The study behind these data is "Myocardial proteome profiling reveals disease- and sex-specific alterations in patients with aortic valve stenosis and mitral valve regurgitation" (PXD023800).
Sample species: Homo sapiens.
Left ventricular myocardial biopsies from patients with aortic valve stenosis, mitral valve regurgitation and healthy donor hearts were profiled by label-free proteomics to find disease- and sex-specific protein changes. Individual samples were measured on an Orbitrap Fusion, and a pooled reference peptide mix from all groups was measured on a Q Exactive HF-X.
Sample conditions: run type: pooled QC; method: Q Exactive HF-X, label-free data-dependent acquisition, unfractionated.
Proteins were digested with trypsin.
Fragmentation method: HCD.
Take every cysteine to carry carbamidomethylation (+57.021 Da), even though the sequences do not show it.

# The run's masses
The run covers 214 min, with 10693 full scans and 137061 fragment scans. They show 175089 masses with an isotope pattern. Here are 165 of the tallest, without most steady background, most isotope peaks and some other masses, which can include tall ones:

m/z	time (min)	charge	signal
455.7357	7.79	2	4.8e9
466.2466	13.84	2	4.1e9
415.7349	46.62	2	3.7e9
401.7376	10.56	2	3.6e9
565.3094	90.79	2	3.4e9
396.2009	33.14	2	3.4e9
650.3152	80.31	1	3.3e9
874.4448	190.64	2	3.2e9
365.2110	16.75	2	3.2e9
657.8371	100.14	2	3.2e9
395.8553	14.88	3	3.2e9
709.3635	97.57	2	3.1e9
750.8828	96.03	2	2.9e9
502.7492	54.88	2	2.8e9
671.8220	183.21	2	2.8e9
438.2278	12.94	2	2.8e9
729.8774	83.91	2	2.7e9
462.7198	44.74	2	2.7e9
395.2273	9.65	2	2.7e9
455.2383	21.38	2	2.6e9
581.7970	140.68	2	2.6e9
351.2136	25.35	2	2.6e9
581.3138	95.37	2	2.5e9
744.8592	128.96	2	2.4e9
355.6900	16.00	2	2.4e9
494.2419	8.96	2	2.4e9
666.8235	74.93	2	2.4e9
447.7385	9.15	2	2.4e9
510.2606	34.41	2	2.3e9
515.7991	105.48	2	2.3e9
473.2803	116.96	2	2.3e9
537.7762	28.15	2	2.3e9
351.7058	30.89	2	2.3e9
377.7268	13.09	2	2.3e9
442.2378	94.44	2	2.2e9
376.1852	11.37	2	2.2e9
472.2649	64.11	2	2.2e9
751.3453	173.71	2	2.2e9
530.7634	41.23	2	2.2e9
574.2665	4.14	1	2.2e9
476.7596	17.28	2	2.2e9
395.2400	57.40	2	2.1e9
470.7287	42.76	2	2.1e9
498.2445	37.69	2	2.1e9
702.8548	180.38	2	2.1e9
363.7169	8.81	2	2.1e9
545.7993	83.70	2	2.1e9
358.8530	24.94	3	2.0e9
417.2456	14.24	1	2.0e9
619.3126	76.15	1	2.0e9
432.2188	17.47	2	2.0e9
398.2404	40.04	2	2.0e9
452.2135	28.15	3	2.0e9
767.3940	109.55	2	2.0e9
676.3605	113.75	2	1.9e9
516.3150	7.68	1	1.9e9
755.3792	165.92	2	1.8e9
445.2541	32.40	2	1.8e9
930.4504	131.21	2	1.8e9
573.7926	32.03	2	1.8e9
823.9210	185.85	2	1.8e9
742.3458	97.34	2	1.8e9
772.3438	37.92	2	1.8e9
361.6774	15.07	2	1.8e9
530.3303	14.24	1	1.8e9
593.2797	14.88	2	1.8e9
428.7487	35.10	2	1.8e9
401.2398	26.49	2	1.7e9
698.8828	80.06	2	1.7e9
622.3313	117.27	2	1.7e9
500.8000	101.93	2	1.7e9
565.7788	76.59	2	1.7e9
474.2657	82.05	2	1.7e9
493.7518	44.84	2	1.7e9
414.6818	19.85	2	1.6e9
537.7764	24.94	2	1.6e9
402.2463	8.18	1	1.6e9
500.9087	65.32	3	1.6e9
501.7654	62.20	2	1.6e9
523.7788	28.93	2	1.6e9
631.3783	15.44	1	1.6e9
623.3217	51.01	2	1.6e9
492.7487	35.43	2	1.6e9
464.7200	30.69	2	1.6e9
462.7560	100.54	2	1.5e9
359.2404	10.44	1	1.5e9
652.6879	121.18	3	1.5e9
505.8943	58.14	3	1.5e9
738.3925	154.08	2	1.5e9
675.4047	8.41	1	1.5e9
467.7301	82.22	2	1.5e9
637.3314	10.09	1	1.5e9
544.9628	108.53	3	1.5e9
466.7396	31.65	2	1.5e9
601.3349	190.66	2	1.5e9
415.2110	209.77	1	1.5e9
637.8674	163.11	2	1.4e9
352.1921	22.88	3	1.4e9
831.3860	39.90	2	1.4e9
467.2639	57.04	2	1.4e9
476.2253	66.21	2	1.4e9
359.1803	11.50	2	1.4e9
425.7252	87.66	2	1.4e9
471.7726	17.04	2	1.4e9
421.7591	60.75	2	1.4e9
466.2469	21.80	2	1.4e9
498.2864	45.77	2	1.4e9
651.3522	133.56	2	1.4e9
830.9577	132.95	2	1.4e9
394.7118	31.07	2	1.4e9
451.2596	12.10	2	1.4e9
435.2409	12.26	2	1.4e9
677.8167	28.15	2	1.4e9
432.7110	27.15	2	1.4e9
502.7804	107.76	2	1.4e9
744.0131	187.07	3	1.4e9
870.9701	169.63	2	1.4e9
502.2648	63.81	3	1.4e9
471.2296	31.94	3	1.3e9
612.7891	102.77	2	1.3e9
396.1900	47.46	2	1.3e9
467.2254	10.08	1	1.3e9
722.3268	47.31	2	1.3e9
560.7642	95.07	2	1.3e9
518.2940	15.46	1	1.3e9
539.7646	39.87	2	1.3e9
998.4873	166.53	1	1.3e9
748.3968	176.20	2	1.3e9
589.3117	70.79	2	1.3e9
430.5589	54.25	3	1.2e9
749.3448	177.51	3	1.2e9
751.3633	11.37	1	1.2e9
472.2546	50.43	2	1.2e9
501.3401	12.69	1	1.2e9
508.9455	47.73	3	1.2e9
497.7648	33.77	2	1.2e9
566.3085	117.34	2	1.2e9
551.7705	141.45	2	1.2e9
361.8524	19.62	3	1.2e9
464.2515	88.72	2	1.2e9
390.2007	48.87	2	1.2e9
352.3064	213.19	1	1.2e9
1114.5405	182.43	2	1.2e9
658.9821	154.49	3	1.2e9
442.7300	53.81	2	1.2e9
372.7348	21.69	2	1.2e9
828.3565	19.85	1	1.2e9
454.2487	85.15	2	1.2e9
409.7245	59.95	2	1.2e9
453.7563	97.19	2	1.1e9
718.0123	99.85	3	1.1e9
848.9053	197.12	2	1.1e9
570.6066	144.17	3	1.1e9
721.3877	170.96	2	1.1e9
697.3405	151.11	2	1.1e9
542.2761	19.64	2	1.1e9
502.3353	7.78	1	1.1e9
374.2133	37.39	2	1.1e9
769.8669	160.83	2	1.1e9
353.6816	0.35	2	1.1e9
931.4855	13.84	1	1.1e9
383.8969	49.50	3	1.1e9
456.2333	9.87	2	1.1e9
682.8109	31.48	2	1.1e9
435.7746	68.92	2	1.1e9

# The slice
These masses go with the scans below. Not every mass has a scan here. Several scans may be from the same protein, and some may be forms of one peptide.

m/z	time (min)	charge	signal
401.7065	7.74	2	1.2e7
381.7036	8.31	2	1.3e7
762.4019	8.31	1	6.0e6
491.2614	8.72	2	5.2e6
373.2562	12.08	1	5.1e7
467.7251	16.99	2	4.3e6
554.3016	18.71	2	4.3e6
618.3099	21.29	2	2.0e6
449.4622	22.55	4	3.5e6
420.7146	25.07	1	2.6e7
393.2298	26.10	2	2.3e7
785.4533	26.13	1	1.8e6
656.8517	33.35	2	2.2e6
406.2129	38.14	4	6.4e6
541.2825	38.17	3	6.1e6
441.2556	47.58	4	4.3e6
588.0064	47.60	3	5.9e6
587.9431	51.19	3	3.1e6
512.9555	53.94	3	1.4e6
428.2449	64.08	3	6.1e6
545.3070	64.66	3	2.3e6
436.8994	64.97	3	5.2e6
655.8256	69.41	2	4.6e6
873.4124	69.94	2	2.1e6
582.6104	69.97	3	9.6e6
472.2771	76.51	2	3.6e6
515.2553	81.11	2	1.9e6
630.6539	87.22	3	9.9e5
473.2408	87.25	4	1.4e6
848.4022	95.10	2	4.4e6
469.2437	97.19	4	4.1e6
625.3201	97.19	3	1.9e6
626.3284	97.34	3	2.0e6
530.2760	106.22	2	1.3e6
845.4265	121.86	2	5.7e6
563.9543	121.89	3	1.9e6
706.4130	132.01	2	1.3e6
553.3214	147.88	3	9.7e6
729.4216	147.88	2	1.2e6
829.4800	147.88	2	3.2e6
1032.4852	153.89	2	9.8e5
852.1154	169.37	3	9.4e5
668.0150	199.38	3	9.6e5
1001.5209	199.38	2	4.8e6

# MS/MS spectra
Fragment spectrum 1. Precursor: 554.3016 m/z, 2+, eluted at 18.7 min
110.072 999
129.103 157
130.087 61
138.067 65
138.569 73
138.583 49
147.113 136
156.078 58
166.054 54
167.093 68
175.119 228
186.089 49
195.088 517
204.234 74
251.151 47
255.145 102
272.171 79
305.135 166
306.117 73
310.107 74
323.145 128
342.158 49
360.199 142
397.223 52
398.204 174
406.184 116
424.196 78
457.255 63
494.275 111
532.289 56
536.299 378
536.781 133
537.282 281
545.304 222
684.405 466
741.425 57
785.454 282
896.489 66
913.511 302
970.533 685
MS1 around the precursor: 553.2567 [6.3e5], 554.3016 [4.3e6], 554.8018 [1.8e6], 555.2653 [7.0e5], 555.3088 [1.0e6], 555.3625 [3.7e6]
Peak labels: 175.119 y1 +R, 272.171 y2 +P, 684.405 y6, 785.454 y7 +T, 913.511 y8 +Q, 457.255 y8 2+, 970.533 y9 +G, 195.088 b2 +HG, 323.145 b3 +Q, 424.196 b4 +T, 255.145 y2-NH3, 896.489 y8-NH3, 305.135 b3-H2O, 306.117 b3-NH3, 406.184 b4-H2O, 167.093 a2, 186.089 internal GQ, 110.072 imm H
Leading candidate: HGQTPTTLPR 99%
Protein: a variant or close relative of Muscular LMNA-interacting protein (MLIP, Q5VWP3)

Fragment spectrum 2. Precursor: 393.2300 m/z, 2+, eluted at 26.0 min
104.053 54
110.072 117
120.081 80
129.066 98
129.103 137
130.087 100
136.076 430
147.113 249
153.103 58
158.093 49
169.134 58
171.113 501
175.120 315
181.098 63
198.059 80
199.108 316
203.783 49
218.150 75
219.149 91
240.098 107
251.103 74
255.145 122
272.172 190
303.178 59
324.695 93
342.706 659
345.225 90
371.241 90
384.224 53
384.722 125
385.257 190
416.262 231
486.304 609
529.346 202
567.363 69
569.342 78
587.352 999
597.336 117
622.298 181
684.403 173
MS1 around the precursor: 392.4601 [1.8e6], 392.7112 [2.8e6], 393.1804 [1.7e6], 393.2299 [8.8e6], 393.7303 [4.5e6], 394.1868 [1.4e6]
Against scan 1, the neutral mass is about 322.14 Da lighter. The peaks in common include scan 1's y1, y2 and y6.
Peak labels: 175.120 y1 +R, 272.172 y2 +P, 385.257 y3 +L, 486.304 y4 +T, 587.352 y5 +T, 684.403 y6 +P, 342.706 y6 2+, 199.108 b2 +TP, 158.093 y1-NH3, 255.145 y2-NH3, 569.342 y5-H2O, 181.098 b2-H2O, 171.113 a2, 384.224 p-H2O 2+
Leading candidate: TPTTLPR 99%
Protein: Muscular LMNA-interacting protein (MLIP, Q5VWP3) (or a close relative)

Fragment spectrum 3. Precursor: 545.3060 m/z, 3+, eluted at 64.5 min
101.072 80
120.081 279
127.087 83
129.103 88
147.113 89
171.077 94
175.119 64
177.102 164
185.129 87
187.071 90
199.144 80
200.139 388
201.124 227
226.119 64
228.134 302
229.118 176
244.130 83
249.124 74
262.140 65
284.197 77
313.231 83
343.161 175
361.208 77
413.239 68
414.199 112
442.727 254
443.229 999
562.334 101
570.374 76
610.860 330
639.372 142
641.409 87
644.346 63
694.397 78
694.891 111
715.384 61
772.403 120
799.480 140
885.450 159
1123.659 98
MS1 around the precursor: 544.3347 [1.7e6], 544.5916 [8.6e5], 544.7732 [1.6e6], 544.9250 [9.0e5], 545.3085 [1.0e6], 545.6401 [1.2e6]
Peak labels: 147.113 y1 +K, 570.374 y5, 641.409 y6 +A, 799.480 y8 +GT, 1123.659 y12, 562.334 y12 2+, 610.860 y13 2+ +P, 639.372 y14 2+ +G, 229.118 b2 +VE, 414.199 b4 +QG, 129.103 y1-H2O, 694.397 y15-H2O 2+, 694.891 y15-NH3 2+, 201.124 a2, 226.119 internal TAA-H2O, 228.134 internal GGI, 244.130 internal TAA, 101.072 imm Q
Leading candidate: VEQGPPGGIGTAAVRPK 99%
Protein: Muscular LMNA-interacting protein (MLIP, Q5VWP3)

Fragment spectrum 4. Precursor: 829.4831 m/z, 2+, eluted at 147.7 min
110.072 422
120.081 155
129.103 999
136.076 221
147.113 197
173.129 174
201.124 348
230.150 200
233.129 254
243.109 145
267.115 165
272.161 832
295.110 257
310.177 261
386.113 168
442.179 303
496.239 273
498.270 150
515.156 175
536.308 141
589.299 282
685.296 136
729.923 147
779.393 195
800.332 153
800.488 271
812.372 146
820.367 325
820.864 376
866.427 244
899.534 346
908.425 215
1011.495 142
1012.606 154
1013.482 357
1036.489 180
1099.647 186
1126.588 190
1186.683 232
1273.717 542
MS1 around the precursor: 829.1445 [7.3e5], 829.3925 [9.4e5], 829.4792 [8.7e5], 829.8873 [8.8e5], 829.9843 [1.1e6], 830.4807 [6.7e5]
Peak labels: 147.113 y1 +K, 899.534 y8, 1012.606 y9 +L, 1099.647 y10 +S, 1186.683 y11 +S, 1273.717 y12 +S, 201.124 b2 +SL, 272.161 b3 +A, 129.103 y1-H2O, 173.129 a2
Leading candidate: SLAISSSLVSDVVRPK 99%
Protein: Muscular LMNA-interacting protein (MLIP, Q5VWP3)

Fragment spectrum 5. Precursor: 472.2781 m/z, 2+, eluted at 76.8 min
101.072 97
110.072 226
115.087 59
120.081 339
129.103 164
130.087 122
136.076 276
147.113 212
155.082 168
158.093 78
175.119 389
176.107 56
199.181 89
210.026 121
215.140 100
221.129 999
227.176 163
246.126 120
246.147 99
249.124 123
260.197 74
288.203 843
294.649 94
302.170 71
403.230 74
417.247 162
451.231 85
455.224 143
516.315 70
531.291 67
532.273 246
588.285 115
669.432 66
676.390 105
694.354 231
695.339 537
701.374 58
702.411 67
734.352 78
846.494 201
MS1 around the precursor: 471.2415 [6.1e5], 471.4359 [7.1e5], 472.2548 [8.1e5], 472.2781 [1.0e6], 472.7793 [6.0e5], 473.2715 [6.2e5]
Peak labels: 147.113 y1 +K, 260.197 y2 +L, 676.390 y6, 846.494 y8 +GL, 155.082 b2 +PG, 129.103 y1-H2O, 130.087 y1-NH3
Leading candidate: PGLTSEVLK 85%; alternatively PGILTSDIK 5%
The fragments do not clearly separate these candidates.
Protein: Muscular LMNA-interacting protein (MLIP, Q5VWP3)

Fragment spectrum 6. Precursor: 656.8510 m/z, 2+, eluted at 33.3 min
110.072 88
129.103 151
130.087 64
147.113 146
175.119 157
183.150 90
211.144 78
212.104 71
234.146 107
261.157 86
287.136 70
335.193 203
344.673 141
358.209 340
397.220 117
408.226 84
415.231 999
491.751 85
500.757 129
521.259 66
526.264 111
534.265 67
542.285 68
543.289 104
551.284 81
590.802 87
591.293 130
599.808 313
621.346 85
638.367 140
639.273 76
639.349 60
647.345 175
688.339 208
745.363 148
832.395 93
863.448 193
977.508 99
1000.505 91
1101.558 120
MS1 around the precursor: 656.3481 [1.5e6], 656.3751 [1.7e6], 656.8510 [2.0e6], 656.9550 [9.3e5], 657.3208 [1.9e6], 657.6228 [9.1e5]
Peak labels: 147.113 y1 +K, 234.146 y2 +S, 335.193 y3 +T, 521.259 y5 +AD, 863.448 y8 +TQL, 1000.505 y9 +H, 500.757 y9 2+, 1101.558 y10 +T, 551.284 y10 2+, 599.808 y11 2+ +P, 211.144 b2 +LP, 977.508 b9, 129.103 y1-H2O, 130.087 y1-NH3, 491.751 y9-H2O 2+, 590.802 y11-H2O 2+, 591.293 y11-NH3 2+, 183.150 a2, 647.345 p-H2O 2+, 110.072 imm H
Leading candidate: LPTHTQLADTSK via the M+1 peak 99%
Protein: Muscular LMNA-interacting protein (MLIP, Q5VWP3)

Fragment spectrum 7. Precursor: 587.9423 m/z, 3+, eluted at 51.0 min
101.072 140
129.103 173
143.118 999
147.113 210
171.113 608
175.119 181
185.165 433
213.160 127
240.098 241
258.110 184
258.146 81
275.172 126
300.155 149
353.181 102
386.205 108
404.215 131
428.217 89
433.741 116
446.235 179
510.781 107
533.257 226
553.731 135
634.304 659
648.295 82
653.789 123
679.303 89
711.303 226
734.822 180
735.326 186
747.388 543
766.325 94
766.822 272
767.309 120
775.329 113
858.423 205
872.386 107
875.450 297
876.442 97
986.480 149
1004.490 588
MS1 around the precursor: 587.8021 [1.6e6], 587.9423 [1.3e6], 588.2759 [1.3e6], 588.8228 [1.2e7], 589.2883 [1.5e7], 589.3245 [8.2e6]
Peak labels: 175.119 y1 +R, 446.235 y4 +SPS, 648.295 y6 +SD, 735.326 y7 +S, 872.386 y8 +H, 553.731 y10 2+ +SM[+15.9949], 653.789 y12 2+ +SL, 711.303 y13 2+ +D, 775.329 y14 2+ +Q, 213.160 b2 +VL, 679.303 y13-CH4SO 2+, 766.325 y14-H2O 2+, 766.822 y14-NH3 2+, 185.165 a2, 101.072 imm Q
Leading candidate: VLQDSLSM[+15.9949]HSSDSPSR 99%
Protein: Muscular LMNA-interacting protein (MLIP, Q5VWP3)

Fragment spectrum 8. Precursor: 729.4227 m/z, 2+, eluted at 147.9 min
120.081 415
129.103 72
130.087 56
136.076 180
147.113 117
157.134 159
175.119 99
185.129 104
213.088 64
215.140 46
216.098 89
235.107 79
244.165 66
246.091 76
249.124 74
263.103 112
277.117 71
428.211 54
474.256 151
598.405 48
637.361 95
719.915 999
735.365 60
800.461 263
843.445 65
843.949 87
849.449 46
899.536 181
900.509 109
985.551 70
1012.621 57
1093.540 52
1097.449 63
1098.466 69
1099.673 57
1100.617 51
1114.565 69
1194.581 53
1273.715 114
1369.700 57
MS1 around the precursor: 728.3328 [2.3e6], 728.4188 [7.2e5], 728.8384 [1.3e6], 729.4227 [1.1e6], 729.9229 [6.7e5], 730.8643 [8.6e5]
Against scan 4, this peptide measures about 200.12 Da lighter. The two peak together, so the shorter may have broken off the longer in the ion source. Shared peaks include scan 4's y1, y8, y9 and y12.
Peak labels: 147.113 y1 +K, 244.165 y2 +P, 598.405 y5 +VVR, 800.461 y7 +SD, 899.536 y8 +V, 1012.621 y9 +L, 1273.715 y12 +SSS, 637.361 y12 2+, 185.129 b2 +AI, 129.103 y1-H2O, 130.087 y1-NH3, 428.211 b5-H2O, 157.134 a2
Leading candidate: AISSSLVSDVVRPK 99%
Protein: Muscular LMNA-interacting protein (MLIP, Q5VWP3)

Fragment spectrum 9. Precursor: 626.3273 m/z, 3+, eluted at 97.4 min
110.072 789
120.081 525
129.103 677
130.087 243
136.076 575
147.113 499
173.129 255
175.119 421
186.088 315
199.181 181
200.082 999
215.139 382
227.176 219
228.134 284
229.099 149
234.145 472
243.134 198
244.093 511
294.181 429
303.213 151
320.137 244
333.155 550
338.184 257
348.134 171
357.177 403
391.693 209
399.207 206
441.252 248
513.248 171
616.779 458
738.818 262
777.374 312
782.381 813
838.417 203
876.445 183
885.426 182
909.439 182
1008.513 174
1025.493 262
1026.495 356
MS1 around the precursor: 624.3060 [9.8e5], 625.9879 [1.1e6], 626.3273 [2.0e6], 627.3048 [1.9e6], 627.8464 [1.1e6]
Peak labels: 147.113 y1 +K, 234.145 y2 +S, 1025.493 y9, 513.248 y9 2+, 338.184 b3 +LSH, 129.103 y1-H2O, 130.087 y1-NH3, 391.693 y7-NH3 2+, 173.129 a2, 399.207 internal PMVA, 110.072 imm H, 1026.495 y9 M+1
Leading candidate: LSHPMVAIPEHEALDSK via the M+3 peak 70%
Protein: Muscular LMNA-interacting protein (MLIP, Q5VWP3), if the peptide is right

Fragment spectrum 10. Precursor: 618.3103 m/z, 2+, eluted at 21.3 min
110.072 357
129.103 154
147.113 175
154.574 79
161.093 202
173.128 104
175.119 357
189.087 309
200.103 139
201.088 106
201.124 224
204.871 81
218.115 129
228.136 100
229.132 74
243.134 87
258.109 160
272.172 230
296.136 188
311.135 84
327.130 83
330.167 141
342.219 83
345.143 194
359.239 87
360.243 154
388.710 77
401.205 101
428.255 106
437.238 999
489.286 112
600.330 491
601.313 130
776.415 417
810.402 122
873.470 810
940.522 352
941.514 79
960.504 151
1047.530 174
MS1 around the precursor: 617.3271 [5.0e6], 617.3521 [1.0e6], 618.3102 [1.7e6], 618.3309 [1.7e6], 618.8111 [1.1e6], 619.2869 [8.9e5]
Peak labels: 147.113 y1 +K, 776.415 y8, 388.710 y8 2+, 873.470 y9 +P, 437.238 y9 2+, 960.504 y10 +S, 1047.530 y11 +S, 189.087 b2 +TS, 129.103 y1-H2O, 258.109 b3-H2O, 345.143 b4-H2O, 161.093 a2, 173.128 internal SL-CO, 201.124 internal SL
Leading candidate: TSSSPPSSSASLK 90%
Protein: Muscular LMNA-interacting protein (MLIP, Q5VWP3)

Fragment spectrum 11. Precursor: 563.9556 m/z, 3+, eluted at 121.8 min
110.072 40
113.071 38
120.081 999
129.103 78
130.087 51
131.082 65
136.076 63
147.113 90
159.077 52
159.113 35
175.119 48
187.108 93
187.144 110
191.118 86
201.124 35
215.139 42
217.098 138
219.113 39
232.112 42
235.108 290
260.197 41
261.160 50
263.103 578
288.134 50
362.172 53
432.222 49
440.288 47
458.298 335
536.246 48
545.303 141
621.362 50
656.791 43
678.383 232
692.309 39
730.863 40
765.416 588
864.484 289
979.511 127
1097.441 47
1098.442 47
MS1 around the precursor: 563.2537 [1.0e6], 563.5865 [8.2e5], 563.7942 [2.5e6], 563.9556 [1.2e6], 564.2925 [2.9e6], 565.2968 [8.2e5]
Peak labels: 175.119 y1 +R, 432.222 y3 +QE, 545.303 y4 +L, 215.139 b2 +LT, 187.144 a2
Leading candidate: LTCPSEVSGTILQER 90%
Protein: Muscular LMNA-interacting protein (MLIP, Q5VWP3)
Apparently also in the isolation window: FDVSGYPTIK/2 at m/z 563.79, with 147.113 y1, 260.197 y2, 263.103 b2, 362.172 b3, 458.298 y4, 621.362 y5, 678.383 y6, 765.416 y7, 864.484 y8, 979.511 y9

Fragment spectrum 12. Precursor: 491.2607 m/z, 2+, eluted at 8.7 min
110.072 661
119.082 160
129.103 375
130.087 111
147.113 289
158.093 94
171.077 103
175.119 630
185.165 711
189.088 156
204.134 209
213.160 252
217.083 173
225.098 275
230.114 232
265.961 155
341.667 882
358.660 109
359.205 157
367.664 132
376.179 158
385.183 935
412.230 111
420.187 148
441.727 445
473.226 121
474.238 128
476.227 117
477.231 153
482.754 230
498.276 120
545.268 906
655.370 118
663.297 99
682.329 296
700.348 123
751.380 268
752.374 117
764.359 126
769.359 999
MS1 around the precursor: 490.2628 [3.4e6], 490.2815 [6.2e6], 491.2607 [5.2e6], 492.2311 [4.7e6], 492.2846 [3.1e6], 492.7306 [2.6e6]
Peak labels: 175.119 y1 +R, 359.205 y3 +SP, 545.268 y5 +GE, 682.329 y6 +H, 341.667 y6 2+, 769.359 y7 +S, 385.183 y7 2+, 441.727 y8 2+ +L, 213.160 b2 +VL, 158.093 y1-NH3, 376.179 y7-H2O 2+, 185.165 a2, 189.088 internal ES-CO, 217.083 internal ES, 225.098 internal SH, 110.072 imm H
Leading candidate: VLSHGESPR 99%
Protein: Muscular LMNA-interacting protein (MLIP, Q5VWP3)

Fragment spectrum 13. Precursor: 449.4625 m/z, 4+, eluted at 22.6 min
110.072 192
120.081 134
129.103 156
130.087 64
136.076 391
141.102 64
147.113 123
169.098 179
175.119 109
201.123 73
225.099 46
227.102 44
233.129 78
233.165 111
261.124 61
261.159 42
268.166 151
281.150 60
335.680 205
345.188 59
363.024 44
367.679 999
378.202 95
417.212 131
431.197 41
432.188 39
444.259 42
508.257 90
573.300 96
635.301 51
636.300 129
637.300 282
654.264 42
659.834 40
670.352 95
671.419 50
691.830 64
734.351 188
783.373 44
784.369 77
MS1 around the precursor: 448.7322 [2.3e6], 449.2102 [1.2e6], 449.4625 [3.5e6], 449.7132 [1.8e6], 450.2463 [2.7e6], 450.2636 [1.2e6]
Peak labels: 147.113 y1 +K, 691.830 y12 2+, 129.103 y1-H2O, 130.087 y1-NH3, 659.834 y12-CH4SO 2+, 110.072 imm H
Leading candidate: TSSHPEMLHGM[+15.9949]APQQK 40%; alternatively TSSHPEM[+15.9949]LHGMAPQQK 20%
The fragments leave the site open.
Protein: Muscular LMNA-interacting protein (MLIP, Q5VWP3), if the peptide is right

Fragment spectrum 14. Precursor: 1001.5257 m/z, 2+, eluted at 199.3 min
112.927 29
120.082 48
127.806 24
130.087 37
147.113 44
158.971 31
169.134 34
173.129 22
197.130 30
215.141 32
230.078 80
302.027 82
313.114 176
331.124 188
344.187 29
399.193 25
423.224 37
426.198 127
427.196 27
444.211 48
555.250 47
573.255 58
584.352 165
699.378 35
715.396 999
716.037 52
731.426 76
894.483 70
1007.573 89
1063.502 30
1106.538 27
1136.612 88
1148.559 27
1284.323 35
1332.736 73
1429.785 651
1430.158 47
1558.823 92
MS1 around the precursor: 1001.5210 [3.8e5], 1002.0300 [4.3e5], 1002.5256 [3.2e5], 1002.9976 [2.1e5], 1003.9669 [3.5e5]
Peak labels: 584.352 y5, 731.426 y6 +F, 894.483 y7 +Y, 1007.573 y8 +L, 1136.612 y9 +E, 1332.736 y11 +PV, 1429.785 y12 +P, 715.396 y12 2+, 1558.823 y13 +E, 230.078 b2 +DN, 331.124 b3 +T, 444.211 b4 +L, 573.255 b5 +E, 313.114 b3-H2O, 426.198 b4-H2O, 555.250 b5-H2O, 169.134 internal PV-CO, 197.130 internal PV, 215.141 internal TL, 423.224 internal EPPV, 699.378 internal PPVELY, 120.082 imm F
Leading candidate: DNTLEPPVELYFPAQLR 90%
Protein: Muscular LMNA-interacting protein (MLIP, Q5VWP3)

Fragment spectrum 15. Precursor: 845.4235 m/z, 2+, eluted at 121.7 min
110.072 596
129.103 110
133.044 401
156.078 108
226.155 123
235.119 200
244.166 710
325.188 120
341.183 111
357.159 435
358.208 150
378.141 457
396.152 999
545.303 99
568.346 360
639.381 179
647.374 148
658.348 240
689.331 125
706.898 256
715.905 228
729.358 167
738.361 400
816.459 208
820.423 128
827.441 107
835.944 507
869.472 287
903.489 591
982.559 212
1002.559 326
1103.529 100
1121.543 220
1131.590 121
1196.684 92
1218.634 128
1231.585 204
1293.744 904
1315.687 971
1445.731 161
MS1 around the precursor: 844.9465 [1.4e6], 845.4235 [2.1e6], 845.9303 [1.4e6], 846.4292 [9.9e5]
Peak labels: 545.303 y4, 816.459 y7 +GTI, 903.489 y8 +S, 1002.559 y9 +V, 1218.634 y11 +SE, 1315.687 y12 +P, 658.348 y12 2+, 738.361 y13 2+ +C, 729.358 y13-H2O 2+, 357.159 b3-H2O, 133.044 imm C(cam)
Leading candidate: LTCPSEVSGTILQER 90%
Protein: Muscular LMNA-interacting protein (MLIP, Q5VWP3)

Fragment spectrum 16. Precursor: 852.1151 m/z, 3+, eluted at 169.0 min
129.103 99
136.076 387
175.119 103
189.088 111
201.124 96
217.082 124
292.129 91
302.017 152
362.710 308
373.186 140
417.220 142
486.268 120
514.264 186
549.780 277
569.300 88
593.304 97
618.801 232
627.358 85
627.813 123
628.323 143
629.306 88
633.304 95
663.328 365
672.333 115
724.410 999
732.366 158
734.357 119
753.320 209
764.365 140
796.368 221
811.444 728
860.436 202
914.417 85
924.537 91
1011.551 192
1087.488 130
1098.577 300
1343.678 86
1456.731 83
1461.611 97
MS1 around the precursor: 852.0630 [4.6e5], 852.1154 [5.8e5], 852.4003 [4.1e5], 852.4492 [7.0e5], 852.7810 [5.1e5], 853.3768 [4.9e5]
Peak labels: 175.119 y1 +R, 417.220 y3 +NQ, 627.358 y5 +PI, 724.410 y6 +P, 362.710 y6 2+, 811.444 y7 +S, 924.537 y8 +L, 1011.551 y9 +S, 629.306 b5, 514.264 b9 2+, 549.780 b10 2+ +A, 593.304 b11 2+ +S, 1343.678 b13 +SA, 672.333 b13 2+, 1456.731 b14 +L, 796.368 b7-NH3, 627.813 b12-H2O 2+, 663.328 b13-H2O 2+, 189.088 internal ST, 201.124 internal LS, 136.076 imm Y
Leading candidate: NIHTYPSTLASSALSSLSPPINQR 99%
Protein: Muscular LMNA-interacting protein (MLIP, Q5VWP3)

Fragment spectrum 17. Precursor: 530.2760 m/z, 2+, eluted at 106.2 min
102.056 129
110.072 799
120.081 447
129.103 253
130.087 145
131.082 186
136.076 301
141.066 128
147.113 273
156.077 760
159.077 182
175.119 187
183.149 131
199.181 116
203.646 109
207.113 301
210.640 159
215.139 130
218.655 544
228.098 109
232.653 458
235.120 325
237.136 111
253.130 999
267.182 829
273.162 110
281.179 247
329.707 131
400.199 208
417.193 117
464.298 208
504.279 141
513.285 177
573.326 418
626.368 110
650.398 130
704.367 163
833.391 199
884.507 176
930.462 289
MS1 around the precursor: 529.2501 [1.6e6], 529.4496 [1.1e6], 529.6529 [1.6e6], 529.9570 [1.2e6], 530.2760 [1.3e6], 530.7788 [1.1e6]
Peak labels: 156.077 y1 +H, 253.130 y2 +P, 400.199 y3 +F, 513.285 y4 +L, 626.368 y5 +L, 159.077 b2 +GT, 235.120 y2-H2O, 141.066 b2-H2O, 228.098 b3-H2O, 131.082 a2, 110.072 imm H, 120.081 imm F
Leading candidate: GTSSTLLFPH 99%
Protein: Muscular LMNA-interacting protein (MLIP, Q5VWP3)

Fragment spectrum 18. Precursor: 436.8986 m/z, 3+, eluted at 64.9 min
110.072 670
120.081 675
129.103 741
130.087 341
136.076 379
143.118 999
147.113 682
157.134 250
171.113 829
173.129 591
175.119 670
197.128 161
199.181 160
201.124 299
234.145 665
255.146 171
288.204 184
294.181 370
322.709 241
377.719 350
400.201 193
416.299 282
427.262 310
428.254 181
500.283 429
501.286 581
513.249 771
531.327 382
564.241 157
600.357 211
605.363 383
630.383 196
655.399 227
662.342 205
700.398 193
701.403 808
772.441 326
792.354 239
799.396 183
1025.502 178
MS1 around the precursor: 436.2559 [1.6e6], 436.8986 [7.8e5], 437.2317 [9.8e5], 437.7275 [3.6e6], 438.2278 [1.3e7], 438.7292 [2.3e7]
Peak labels: 147.113 y1 +K, 234.145 y2 +S, 662.342 y6, 799.396 y7 +H, 400.201 y7 2+, 513.249 y9 2+ +PE, 171.113 b2 +VA, 129.103 y1-H2O, 130.087 y1-NH3, 143.118 a2, 564.241 internal PEHEA, 110.072 imm H
Leading candidate: VAIPEHEALDSK 99%
Protein: Muscular LMNA-interacting protein (MLIP, Q5VWP3)

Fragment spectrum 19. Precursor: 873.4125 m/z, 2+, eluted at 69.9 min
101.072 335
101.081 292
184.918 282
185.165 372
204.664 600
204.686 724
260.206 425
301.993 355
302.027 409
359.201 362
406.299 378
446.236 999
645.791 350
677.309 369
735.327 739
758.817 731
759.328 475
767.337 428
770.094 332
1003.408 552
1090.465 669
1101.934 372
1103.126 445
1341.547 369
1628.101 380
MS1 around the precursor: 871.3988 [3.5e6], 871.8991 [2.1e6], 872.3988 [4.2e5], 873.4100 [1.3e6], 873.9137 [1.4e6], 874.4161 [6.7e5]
Relative to scan 7, the neutral mass is about 15.99 Da lighter. The peaks in common include scan 7's y4 and y7. Shifted by that mass, divided by the ion's charge: scan 7's y12 2+ to 645.791, y14 2+ to 767.337.
Peak labels: 359.201 y3 +PSR, 446.236 y4 +S, 735.327 y7 +SSD, 1003.408 y9 +MH, 1090.465 y10 +S, 645.791 y12 2+ +SL, 767.337 y14 2+ +QD, 758.817 y14-NH3 2+, 185.165 a2, 101.072 imm Q
Leading candidate: VLQDSLSMHSSDSPSR 90%
Protein: Muscular LMNA-interacting protein (MLIP, Q5VWP3)

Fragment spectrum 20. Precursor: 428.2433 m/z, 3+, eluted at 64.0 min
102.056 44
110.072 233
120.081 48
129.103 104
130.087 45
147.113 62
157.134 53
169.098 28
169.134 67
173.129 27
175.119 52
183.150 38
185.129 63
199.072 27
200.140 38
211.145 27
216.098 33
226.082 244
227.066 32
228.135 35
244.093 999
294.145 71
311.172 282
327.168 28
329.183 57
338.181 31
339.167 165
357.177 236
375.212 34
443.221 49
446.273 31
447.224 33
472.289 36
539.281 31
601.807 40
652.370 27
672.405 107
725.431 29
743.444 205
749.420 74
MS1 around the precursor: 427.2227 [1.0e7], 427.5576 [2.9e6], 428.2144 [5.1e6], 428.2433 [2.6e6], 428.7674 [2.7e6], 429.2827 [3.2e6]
Peak labels: 147.113 y1 +K, 539.281 y4 +YQT, 652.370 y5 +L, 749.420 y6 +P, 375.212 y6 2+, 129.103 y1-H2O, 130.087 y1-NH3, 169.134 a2, 110.072 imm H
Leading candidate: PVSLHPLYQTK 70%
Protein: Muscular LMNA-interacting protein (MLIP, Q5VWP3), if the peptide is right

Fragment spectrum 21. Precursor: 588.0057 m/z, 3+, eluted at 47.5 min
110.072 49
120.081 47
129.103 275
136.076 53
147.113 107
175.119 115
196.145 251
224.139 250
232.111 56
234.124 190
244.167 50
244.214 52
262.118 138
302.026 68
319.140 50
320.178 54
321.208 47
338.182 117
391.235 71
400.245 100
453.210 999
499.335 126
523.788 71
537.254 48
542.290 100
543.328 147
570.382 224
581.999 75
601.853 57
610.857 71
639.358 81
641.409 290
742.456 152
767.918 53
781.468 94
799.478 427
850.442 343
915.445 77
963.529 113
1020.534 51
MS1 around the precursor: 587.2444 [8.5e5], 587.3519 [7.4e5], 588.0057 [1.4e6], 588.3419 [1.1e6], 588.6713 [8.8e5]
Compared with scan 3, the neutral mass is about 128.10 Da heavier. The peaks in common include scan 3's y1, y5, y6, y8 and y13 2+. Shifted by that mass: scan 3's b4 to 542.290 (b5 here).
Peak labels: 147.113 y1 +K, 244.167 y2 +P, 499.335 y4 +VR, 570.382 y5 +A, 641.409 y6 +A, 321.208 y6 2+, 742.456 y7 +T, 799.478 y8 +G, 400.245 y8 2+, 610.857 y13 2+, 767.918 y16 2+ +EQG, 542.290 b5, 639.358 b6 +P, 320.178 b6 2+, 850.442 b9 +PGG, 963.529 b10 +I, 1020.534 b11 +G, 129.103 y1-H2O, 781.468 y8-H2O, 391.235 y8-H2O 2+, 601.853 y13-H2O 2+, 581.999 p-H2O 3+
Leading candidate: KVEQGPPGGIGTAAVRPK 99%
Protein: Muscular LMNA-interacting protein (MLIP, Q5VWP3)

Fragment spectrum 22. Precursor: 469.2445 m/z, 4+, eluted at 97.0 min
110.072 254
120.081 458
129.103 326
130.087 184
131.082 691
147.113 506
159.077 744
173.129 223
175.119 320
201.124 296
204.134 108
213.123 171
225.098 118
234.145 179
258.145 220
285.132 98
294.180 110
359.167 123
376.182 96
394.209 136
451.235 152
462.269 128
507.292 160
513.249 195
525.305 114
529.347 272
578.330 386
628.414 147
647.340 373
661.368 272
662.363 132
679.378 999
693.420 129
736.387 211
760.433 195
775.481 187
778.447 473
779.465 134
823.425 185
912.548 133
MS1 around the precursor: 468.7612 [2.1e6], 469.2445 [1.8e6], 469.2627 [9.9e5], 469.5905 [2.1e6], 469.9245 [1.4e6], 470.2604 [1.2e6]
Relative to scan 18, the neutral mass is about 565.27 Da heavier. Recurring here: scan 18's y1, y2 and y9 2+. Shifted by that mass: scan 18's b2 to 736.387 (b7 here).
Peak labels: 147.113 y1 +K, 234.145 y2 +S, 513.249 y9 2+, 201.124 b2 +LS, 736.387 b7, 129.103 y1-H2O, 130.087 y1-NH3, 258.145 y5-H2O 2+, 647.340 b6-H2O, 173.129 a2, 110.072 imm H
Leading candidate: LSHPMVAIPEHEALDSK 90%
Protein: Muscular LMNA-interacting protein (MLIP, Q5VWP3)
Apparently also in the isolation window: IDEHHFVAVALR/3 at m/z 469.59, with 175.119 y1, 529.347 y5, 628.414 y6, 775.481 y7, 912.548 y8

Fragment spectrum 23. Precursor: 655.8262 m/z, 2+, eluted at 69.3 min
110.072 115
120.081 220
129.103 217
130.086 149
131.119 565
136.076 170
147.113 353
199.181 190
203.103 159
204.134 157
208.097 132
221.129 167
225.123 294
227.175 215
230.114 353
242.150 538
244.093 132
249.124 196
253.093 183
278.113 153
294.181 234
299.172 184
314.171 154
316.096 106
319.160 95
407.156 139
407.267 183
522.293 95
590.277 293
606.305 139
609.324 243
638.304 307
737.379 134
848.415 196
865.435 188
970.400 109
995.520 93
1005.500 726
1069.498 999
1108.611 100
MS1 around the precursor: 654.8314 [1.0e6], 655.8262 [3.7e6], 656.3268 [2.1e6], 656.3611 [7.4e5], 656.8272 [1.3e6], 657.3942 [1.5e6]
Peak labels: 147.113 y1 +K, 294.181 y2 +F, 407.267 y3 +L, 522.293 y4 +D, 609.324 y5 +S, 737.379 y6 +Q, 865.435 y7 +Q, 1069.498 y9 +GM[+15.9949], 242.150 b2 +LQ, 299.172 b3 +G, 129.103 y1-H2O, 130.086 y1-NH3, 848.415 y7-NH3, 1005.500 y9-CH4SO, 590.277 y10-H2O 2+, 225.123 b2-NH3, 120.081 imm F
Leading candidate: LQGM[+15.9949]QQSDLFK 99%
Protein: Muscular LMNA-interacting protein (MLIP, Q5VWP3)

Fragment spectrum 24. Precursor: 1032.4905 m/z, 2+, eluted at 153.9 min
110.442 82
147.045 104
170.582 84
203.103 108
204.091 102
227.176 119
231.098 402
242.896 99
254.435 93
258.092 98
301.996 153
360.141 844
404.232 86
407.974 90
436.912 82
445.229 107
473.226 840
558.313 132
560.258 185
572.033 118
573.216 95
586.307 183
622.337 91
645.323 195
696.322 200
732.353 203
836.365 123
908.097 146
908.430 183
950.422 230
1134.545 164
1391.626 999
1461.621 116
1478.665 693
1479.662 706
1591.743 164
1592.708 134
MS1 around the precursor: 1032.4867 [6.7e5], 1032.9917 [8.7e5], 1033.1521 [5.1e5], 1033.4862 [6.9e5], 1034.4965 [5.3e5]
Peak labels: 645.323 y6, 732.353 y7 +S, 950.422 y9 +SM, 1134.545 y11 +AL, 1391.626 y13 +PC, 696.322 y13 2+, 1478.665 y14 +S, 1591.743 y15 +I, 231.098 b2 +TE, 360.141 b3 +E, 473.226 b4 +L, 586.307 b5 +I, 1461.621 y14-NH3, 908.430 y17-H2O 2+, 203.103 a2, 445.229 a4, 558.313 a5, 227.176 internal LI, 258.092 internal PC, 1479.662 y14 M+1
Leading candidate: TEELISPCALSMSTGPENK 99%
Protein: Muscular LMNA-interacting protein (MLIP, Q5VWP3)

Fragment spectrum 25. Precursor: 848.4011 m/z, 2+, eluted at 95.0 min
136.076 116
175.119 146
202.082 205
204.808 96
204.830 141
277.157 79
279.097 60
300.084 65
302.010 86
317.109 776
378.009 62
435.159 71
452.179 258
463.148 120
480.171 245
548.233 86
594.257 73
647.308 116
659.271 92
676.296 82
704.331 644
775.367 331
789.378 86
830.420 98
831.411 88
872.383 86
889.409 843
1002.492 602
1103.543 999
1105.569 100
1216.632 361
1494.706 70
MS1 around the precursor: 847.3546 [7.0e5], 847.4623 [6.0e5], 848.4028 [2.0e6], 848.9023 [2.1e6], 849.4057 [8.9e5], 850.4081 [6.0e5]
Peak labels: 175.119 y1 +R, 647.308 y5, 704.331 y6 +G, 775.367 y7 +A, 889.409 y8 +N, 1002.492 y9 +L, 1103.543 y10 +T, 1216.632 y11 +L, 1494.706 y13 +DY, 202.082 b2 +SN, 317.109 b3 +D, 480.171 b4 +Y, 872.383 y8-NH3, 300.084 b3-NH3, 463.148 b4-NH3, 676.296 b6-H2O, 789.378 b7-H2O, 452.179 a4, 279.097 internal DY, 136.076 imm Y
Leading candidate: SNDYLTLNAGSQQER 99%
Protein: Muscular LMNA-interacting protein (MLIP, Q5VWP3)

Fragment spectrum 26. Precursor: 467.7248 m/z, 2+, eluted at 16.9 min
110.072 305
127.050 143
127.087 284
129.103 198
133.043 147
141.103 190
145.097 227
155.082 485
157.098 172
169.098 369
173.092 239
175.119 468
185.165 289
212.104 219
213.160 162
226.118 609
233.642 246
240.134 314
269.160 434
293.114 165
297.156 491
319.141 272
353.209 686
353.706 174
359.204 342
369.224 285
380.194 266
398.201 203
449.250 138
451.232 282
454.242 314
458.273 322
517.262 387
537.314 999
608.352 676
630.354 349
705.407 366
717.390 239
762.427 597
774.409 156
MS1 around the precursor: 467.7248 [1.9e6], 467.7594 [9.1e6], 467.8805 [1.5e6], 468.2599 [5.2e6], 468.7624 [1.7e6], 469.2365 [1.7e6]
Peak labels: 175.119 y1 +R, 359.204 y3 +PS, 630.354 y6 +GTL, 717.390 y7 +S, 774.409 y8 +G, 133.043 a1
Leading candidate: CGSGTLPSR 85%
Protein: Muscular LMNA-interacting protein (MLIP, Q5VWP3)

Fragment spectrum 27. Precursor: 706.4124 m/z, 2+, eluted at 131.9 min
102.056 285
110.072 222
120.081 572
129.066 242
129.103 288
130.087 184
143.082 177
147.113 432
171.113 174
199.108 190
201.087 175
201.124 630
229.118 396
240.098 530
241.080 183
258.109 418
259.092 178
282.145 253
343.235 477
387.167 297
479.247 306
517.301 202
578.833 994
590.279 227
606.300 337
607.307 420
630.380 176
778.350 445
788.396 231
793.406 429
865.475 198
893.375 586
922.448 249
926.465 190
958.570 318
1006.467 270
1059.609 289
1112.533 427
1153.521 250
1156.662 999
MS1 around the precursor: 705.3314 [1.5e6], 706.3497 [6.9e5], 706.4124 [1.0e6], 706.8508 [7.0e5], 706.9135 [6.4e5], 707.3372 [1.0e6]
Peak labels: 147.113 y1 +K, 517.301 y4 +LEQ, 630.380 y5 +L, 1059.609 y9, 1156.662 y10 +P, 578.833 y10 2+, 143.082 b2 +AA, 129.103 y1-H2O, 130.087 y1-NH3, 102.056 imm E
Leading candidate: AAIPTNTLLLEQK 99%
Protein: Muscular LMNA-interacting protein (MLIP, Q5VWP3)

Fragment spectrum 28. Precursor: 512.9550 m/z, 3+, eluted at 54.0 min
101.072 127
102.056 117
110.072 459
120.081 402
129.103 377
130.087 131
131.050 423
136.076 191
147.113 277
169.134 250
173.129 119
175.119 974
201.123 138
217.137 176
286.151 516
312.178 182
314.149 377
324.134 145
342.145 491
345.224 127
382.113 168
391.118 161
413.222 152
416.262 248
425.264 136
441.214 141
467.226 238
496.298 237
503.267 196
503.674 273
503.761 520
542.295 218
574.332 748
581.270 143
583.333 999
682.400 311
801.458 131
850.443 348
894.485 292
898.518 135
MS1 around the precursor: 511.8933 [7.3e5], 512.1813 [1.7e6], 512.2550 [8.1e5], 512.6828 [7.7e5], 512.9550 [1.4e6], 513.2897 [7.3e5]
Relative to scan 21, this peptide measures about 225.15 Da lighter. The peaks in common include scan 21's b5 and b9. Shifted by that mass: scan 21's y5 to 345.224 (y3 here), y6 to 416.262 (y4 here), y8 to 574.332 (y6 here).
Peak labels: 175.119 y1 +R, 345.224 y3 +AV, 416.262 y4 +A, 574.332 y6 +GT, 801.458 y9 +GGI, 898.518 y10 +P, 542.295 b5, 850.443 b9, 101.072 imm Q, 102.056 imm E
Leading candidate: KVEQGPPGGIGTAAVR 99%
Protein: Muscular LMNA-interacting protein (MLIP, Q5VWP3)

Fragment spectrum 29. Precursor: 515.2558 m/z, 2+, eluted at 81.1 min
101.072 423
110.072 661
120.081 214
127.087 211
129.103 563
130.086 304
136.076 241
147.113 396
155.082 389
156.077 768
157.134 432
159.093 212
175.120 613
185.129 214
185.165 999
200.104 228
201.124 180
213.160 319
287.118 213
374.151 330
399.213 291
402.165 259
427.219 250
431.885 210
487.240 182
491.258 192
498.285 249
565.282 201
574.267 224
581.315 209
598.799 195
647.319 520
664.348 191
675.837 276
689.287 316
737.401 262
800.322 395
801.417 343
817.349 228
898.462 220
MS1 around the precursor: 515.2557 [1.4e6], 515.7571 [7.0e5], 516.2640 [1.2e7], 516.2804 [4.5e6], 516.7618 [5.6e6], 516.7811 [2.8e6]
Peak labels: 156.077 y1 +H, 287.118 y2 +M, 374.151 y3 +S, 487.240 y4 +L, 574.267 y5 +S, 689.287 y6 +D, 817.349 y7 +Q, 213.160 b2 +VL, 800.322 y7-NH3, 185.165 a2, 101.072 imm Q, 110.072 imm H
Leading candidate: VLQDSLSMH 99%
Protein: Muscular LMNA-interacting protein (MLIP, Q5VWP3)

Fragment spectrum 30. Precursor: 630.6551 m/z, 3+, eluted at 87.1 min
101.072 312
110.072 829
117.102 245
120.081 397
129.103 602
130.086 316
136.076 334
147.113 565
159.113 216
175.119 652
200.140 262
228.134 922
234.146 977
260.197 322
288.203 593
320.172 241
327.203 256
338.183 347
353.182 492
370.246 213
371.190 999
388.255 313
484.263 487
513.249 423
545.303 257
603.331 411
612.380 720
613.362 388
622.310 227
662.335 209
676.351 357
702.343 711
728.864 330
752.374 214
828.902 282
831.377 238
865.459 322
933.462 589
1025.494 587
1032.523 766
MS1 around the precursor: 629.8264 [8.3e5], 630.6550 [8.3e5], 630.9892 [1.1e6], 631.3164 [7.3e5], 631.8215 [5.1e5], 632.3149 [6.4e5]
Compared with scan 22, the neutral mass is about 15.99 Da heavier. Recurring here: that scan's y1, y2 and y9 2+. Shifted by that mass: scan 22's b7 to 752.374.
Peak labels: 147.113 y1 +K, 234.146 y2 +S, 662.335 y6, 1025.494 y9 +PEH, 513.249 y9 2+, 338.183 b3 +LSH, 752.374 b7, 865.459 b8 +I, 828.902 b15 2+, 129.103 y1-H2O, 130.086 y1-NH3, 320.172 b3-H2O, 110.072 imm H
Leading candidate: LSHPM[+15.9949]VAIPEHEALDSK 90%
Protein: Muscular LMNA-interacting protein (MLIP, Q5VWP3)

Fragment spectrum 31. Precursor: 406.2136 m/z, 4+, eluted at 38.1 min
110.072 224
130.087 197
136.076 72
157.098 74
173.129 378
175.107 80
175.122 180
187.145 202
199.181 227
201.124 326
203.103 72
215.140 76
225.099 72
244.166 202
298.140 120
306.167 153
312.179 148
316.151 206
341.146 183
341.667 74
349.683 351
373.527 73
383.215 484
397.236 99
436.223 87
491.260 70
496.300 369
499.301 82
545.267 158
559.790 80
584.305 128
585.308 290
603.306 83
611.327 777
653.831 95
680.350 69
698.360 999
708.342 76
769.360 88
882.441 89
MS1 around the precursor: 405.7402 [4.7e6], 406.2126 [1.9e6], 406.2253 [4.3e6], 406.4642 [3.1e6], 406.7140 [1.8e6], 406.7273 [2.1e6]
Against scan 12, this peptide measures about 640.32 Da heavier. The peaks in common include scan 12's y1, y5, y6 2+ and y7.
Peak labels: 175.122 y1 +R, 545.267 y5, 341.667 y6 2+ +H, 769.360 y7 +S, 882.441 y8 +L, 491.260 y9 2+ +V, 559.790 y10 2+ +H, 373.527 y10 3+, 603.306 y11 2+ +S, 653.831 y12 2+ +T, 436.223 y12 3+, 203.103 b2 +TT, 175.107 a2, 110.072 imm H
Leading candidate: TTLTSHVLSHGESPR 99%
Protein: Muscular LMNA-interacting protein (MLIP, Q5VWP3)

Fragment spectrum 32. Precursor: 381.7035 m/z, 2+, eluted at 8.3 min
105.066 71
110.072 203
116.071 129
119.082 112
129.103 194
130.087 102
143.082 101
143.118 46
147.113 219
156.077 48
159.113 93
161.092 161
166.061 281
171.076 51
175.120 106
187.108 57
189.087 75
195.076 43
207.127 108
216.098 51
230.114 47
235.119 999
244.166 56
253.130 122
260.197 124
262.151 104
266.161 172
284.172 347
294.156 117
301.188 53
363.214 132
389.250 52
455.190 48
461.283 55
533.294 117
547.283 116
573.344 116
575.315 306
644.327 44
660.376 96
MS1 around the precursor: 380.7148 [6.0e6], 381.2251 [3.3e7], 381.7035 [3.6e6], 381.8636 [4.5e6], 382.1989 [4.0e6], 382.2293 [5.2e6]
Peak labels: 147.113 y1 +K, 260.197 y2 +L, 533.294 y5 +GTD, 230.114 b2 +TQ, 129.103 y1-H2O, 130.087 y1-NH3, 644.327 y6-NH3
Leading candidate: TQGTDLK 85%
Protein: Muscular LMNA-interacting protein (MLIP, Q5VWP3)

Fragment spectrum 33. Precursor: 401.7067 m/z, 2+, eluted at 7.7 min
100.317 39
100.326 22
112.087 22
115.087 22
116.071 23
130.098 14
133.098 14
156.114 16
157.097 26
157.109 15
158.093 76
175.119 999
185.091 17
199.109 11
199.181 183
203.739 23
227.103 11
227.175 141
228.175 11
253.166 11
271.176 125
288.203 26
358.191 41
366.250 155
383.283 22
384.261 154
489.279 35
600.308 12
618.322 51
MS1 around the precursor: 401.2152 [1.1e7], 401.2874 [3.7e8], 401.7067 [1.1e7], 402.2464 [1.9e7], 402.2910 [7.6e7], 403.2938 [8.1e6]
Peak labels: 175.119 y1 +R, 489.279 y4 +TVN, 618.322 y5 +E, 358.191 y6 2+ +P, 185.091 b2 +SP, 157.109 y1-H2O, 158.093 y1-NH3, 600.308 y5-H2O, 157.097 a2, 199.109 internal PE-CO, 227.103 internal PE, 112.087 imm R-NH3
Leading candidate: SPETVNR 95%
Protein: Muscular LMNA-interacting protein (MLIP, Q5VWP3)

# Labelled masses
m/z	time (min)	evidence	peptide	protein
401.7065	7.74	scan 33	SPETVNR	MLIP
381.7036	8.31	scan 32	TQGTDLK	MLIP
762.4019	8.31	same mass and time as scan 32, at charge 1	TQGTDLK	MLIP
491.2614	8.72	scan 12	VLSHGESPR	MLIP
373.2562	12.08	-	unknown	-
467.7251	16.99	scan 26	CGSGTLPSR	MLIP
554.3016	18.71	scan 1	HGQTPTTLPR	a variant or close relative of MLIP
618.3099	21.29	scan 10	TSSSPPSSSASLK	MLIP
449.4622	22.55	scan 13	TSSHPEMLHGM[+15.9949]APQQK (only a guess)	MLIP, if the peptide is right
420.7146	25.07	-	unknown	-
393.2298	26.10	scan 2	TPTTLPR	MLIP (or a close relative)
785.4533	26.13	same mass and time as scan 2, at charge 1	TPTTLPR	MLIP (or a close relative)
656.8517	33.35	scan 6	LPTHTQLADTSK via the M+1 peak	MLIP
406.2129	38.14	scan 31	TTLTSHVLSHGESPR	MLIP
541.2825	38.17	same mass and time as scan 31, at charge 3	TTLTSHVLSHGESPR	MLIP
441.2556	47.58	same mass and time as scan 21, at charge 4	KVEQGPPGGIGTAAVRPK	MLIP
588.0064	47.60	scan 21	KVEQGPPGGIGTAAVRPK	MLIP
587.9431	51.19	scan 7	VLQDSLSM[+15.9949]HSSDSPSR	MLIP
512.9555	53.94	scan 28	KVEQGPPGGIGTAAVR	MLIP
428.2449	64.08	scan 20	PVSLHPLYQTK (uncertain)	MLIP, if the peptide is right
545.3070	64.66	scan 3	VEQGPPGGIGTAAVRPK	MLIP
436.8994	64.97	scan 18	VAIPEHEALDSK	MLIP
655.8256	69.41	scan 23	LQGM[+15.9949]QQSDLFK	MLIP
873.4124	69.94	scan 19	VLQDSLSMHSSDSPSR	MLIP
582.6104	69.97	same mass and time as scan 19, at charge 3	VLQDSLSMHSSDSPSR	MLIP
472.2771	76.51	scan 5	PGLTSEVLK	MLIP
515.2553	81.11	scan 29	VLQDSLSMH	MLIP
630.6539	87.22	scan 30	LSHPM[+15.9949]VAIPEHEALDSK	MLIP
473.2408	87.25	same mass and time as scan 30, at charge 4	LSHPM[+15.9949]VAIPEHEALDSK	MLIP
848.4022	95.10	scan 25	SNDYLTLNAGSQQER	MLIP
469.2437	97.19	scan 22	LSHPMVAIPEHEALDSK	MLIP
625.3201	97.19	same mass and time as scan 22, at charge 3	LSHPMVAIPEHEALDSK	MLIP
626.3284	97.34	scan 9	LSHPMVAIPEHEALDSK via the M+3 peak (uncertain)	MLIP, if the peptide is right
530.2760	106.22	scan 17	GTSSTLLFPH	MLIP
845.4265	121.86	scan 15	LTCPSEVSGTILQER	MLIP
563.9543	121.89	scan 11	LTCPSEVSGTILQER	MLIP
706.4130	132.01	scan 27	AAIPTNTLLLEQK	MLIP
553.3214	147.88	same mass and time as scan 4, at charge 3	SLAISSSLVSDVVRPK	MLIP
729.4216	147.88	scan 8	AISSSLVSDVVRPK	MLIP
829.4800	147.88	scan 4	SLAISSSLVSDVVRPK	MLIP
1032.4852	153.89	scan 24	TEELISPCALSMSTGPENK	MLIP
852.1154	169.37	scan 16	NIHTYPSTLASSALSSLSPPINQR	MLIP
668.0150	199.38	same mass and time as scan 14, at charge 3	DNTLEPPVELYFPAQLR	MLIP
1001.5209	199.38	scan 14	DNTLEPPVELYFPAQLR	MLIP

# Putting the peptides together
- Scans 1, 2, 3, 4, 5, 6, 7, 8, 10, 11, 12, 14, 15, 16, 17, 18, 19, 21, 22, 23, 24, 25, 26, 27, 28, 29, 30, 31, 32 and 33: 27 peptides of Muscular LMNA-interacting protein (MLIP, Q5VWP3) or of its close relatives. Scans 9, 13 and 20 may belong here too.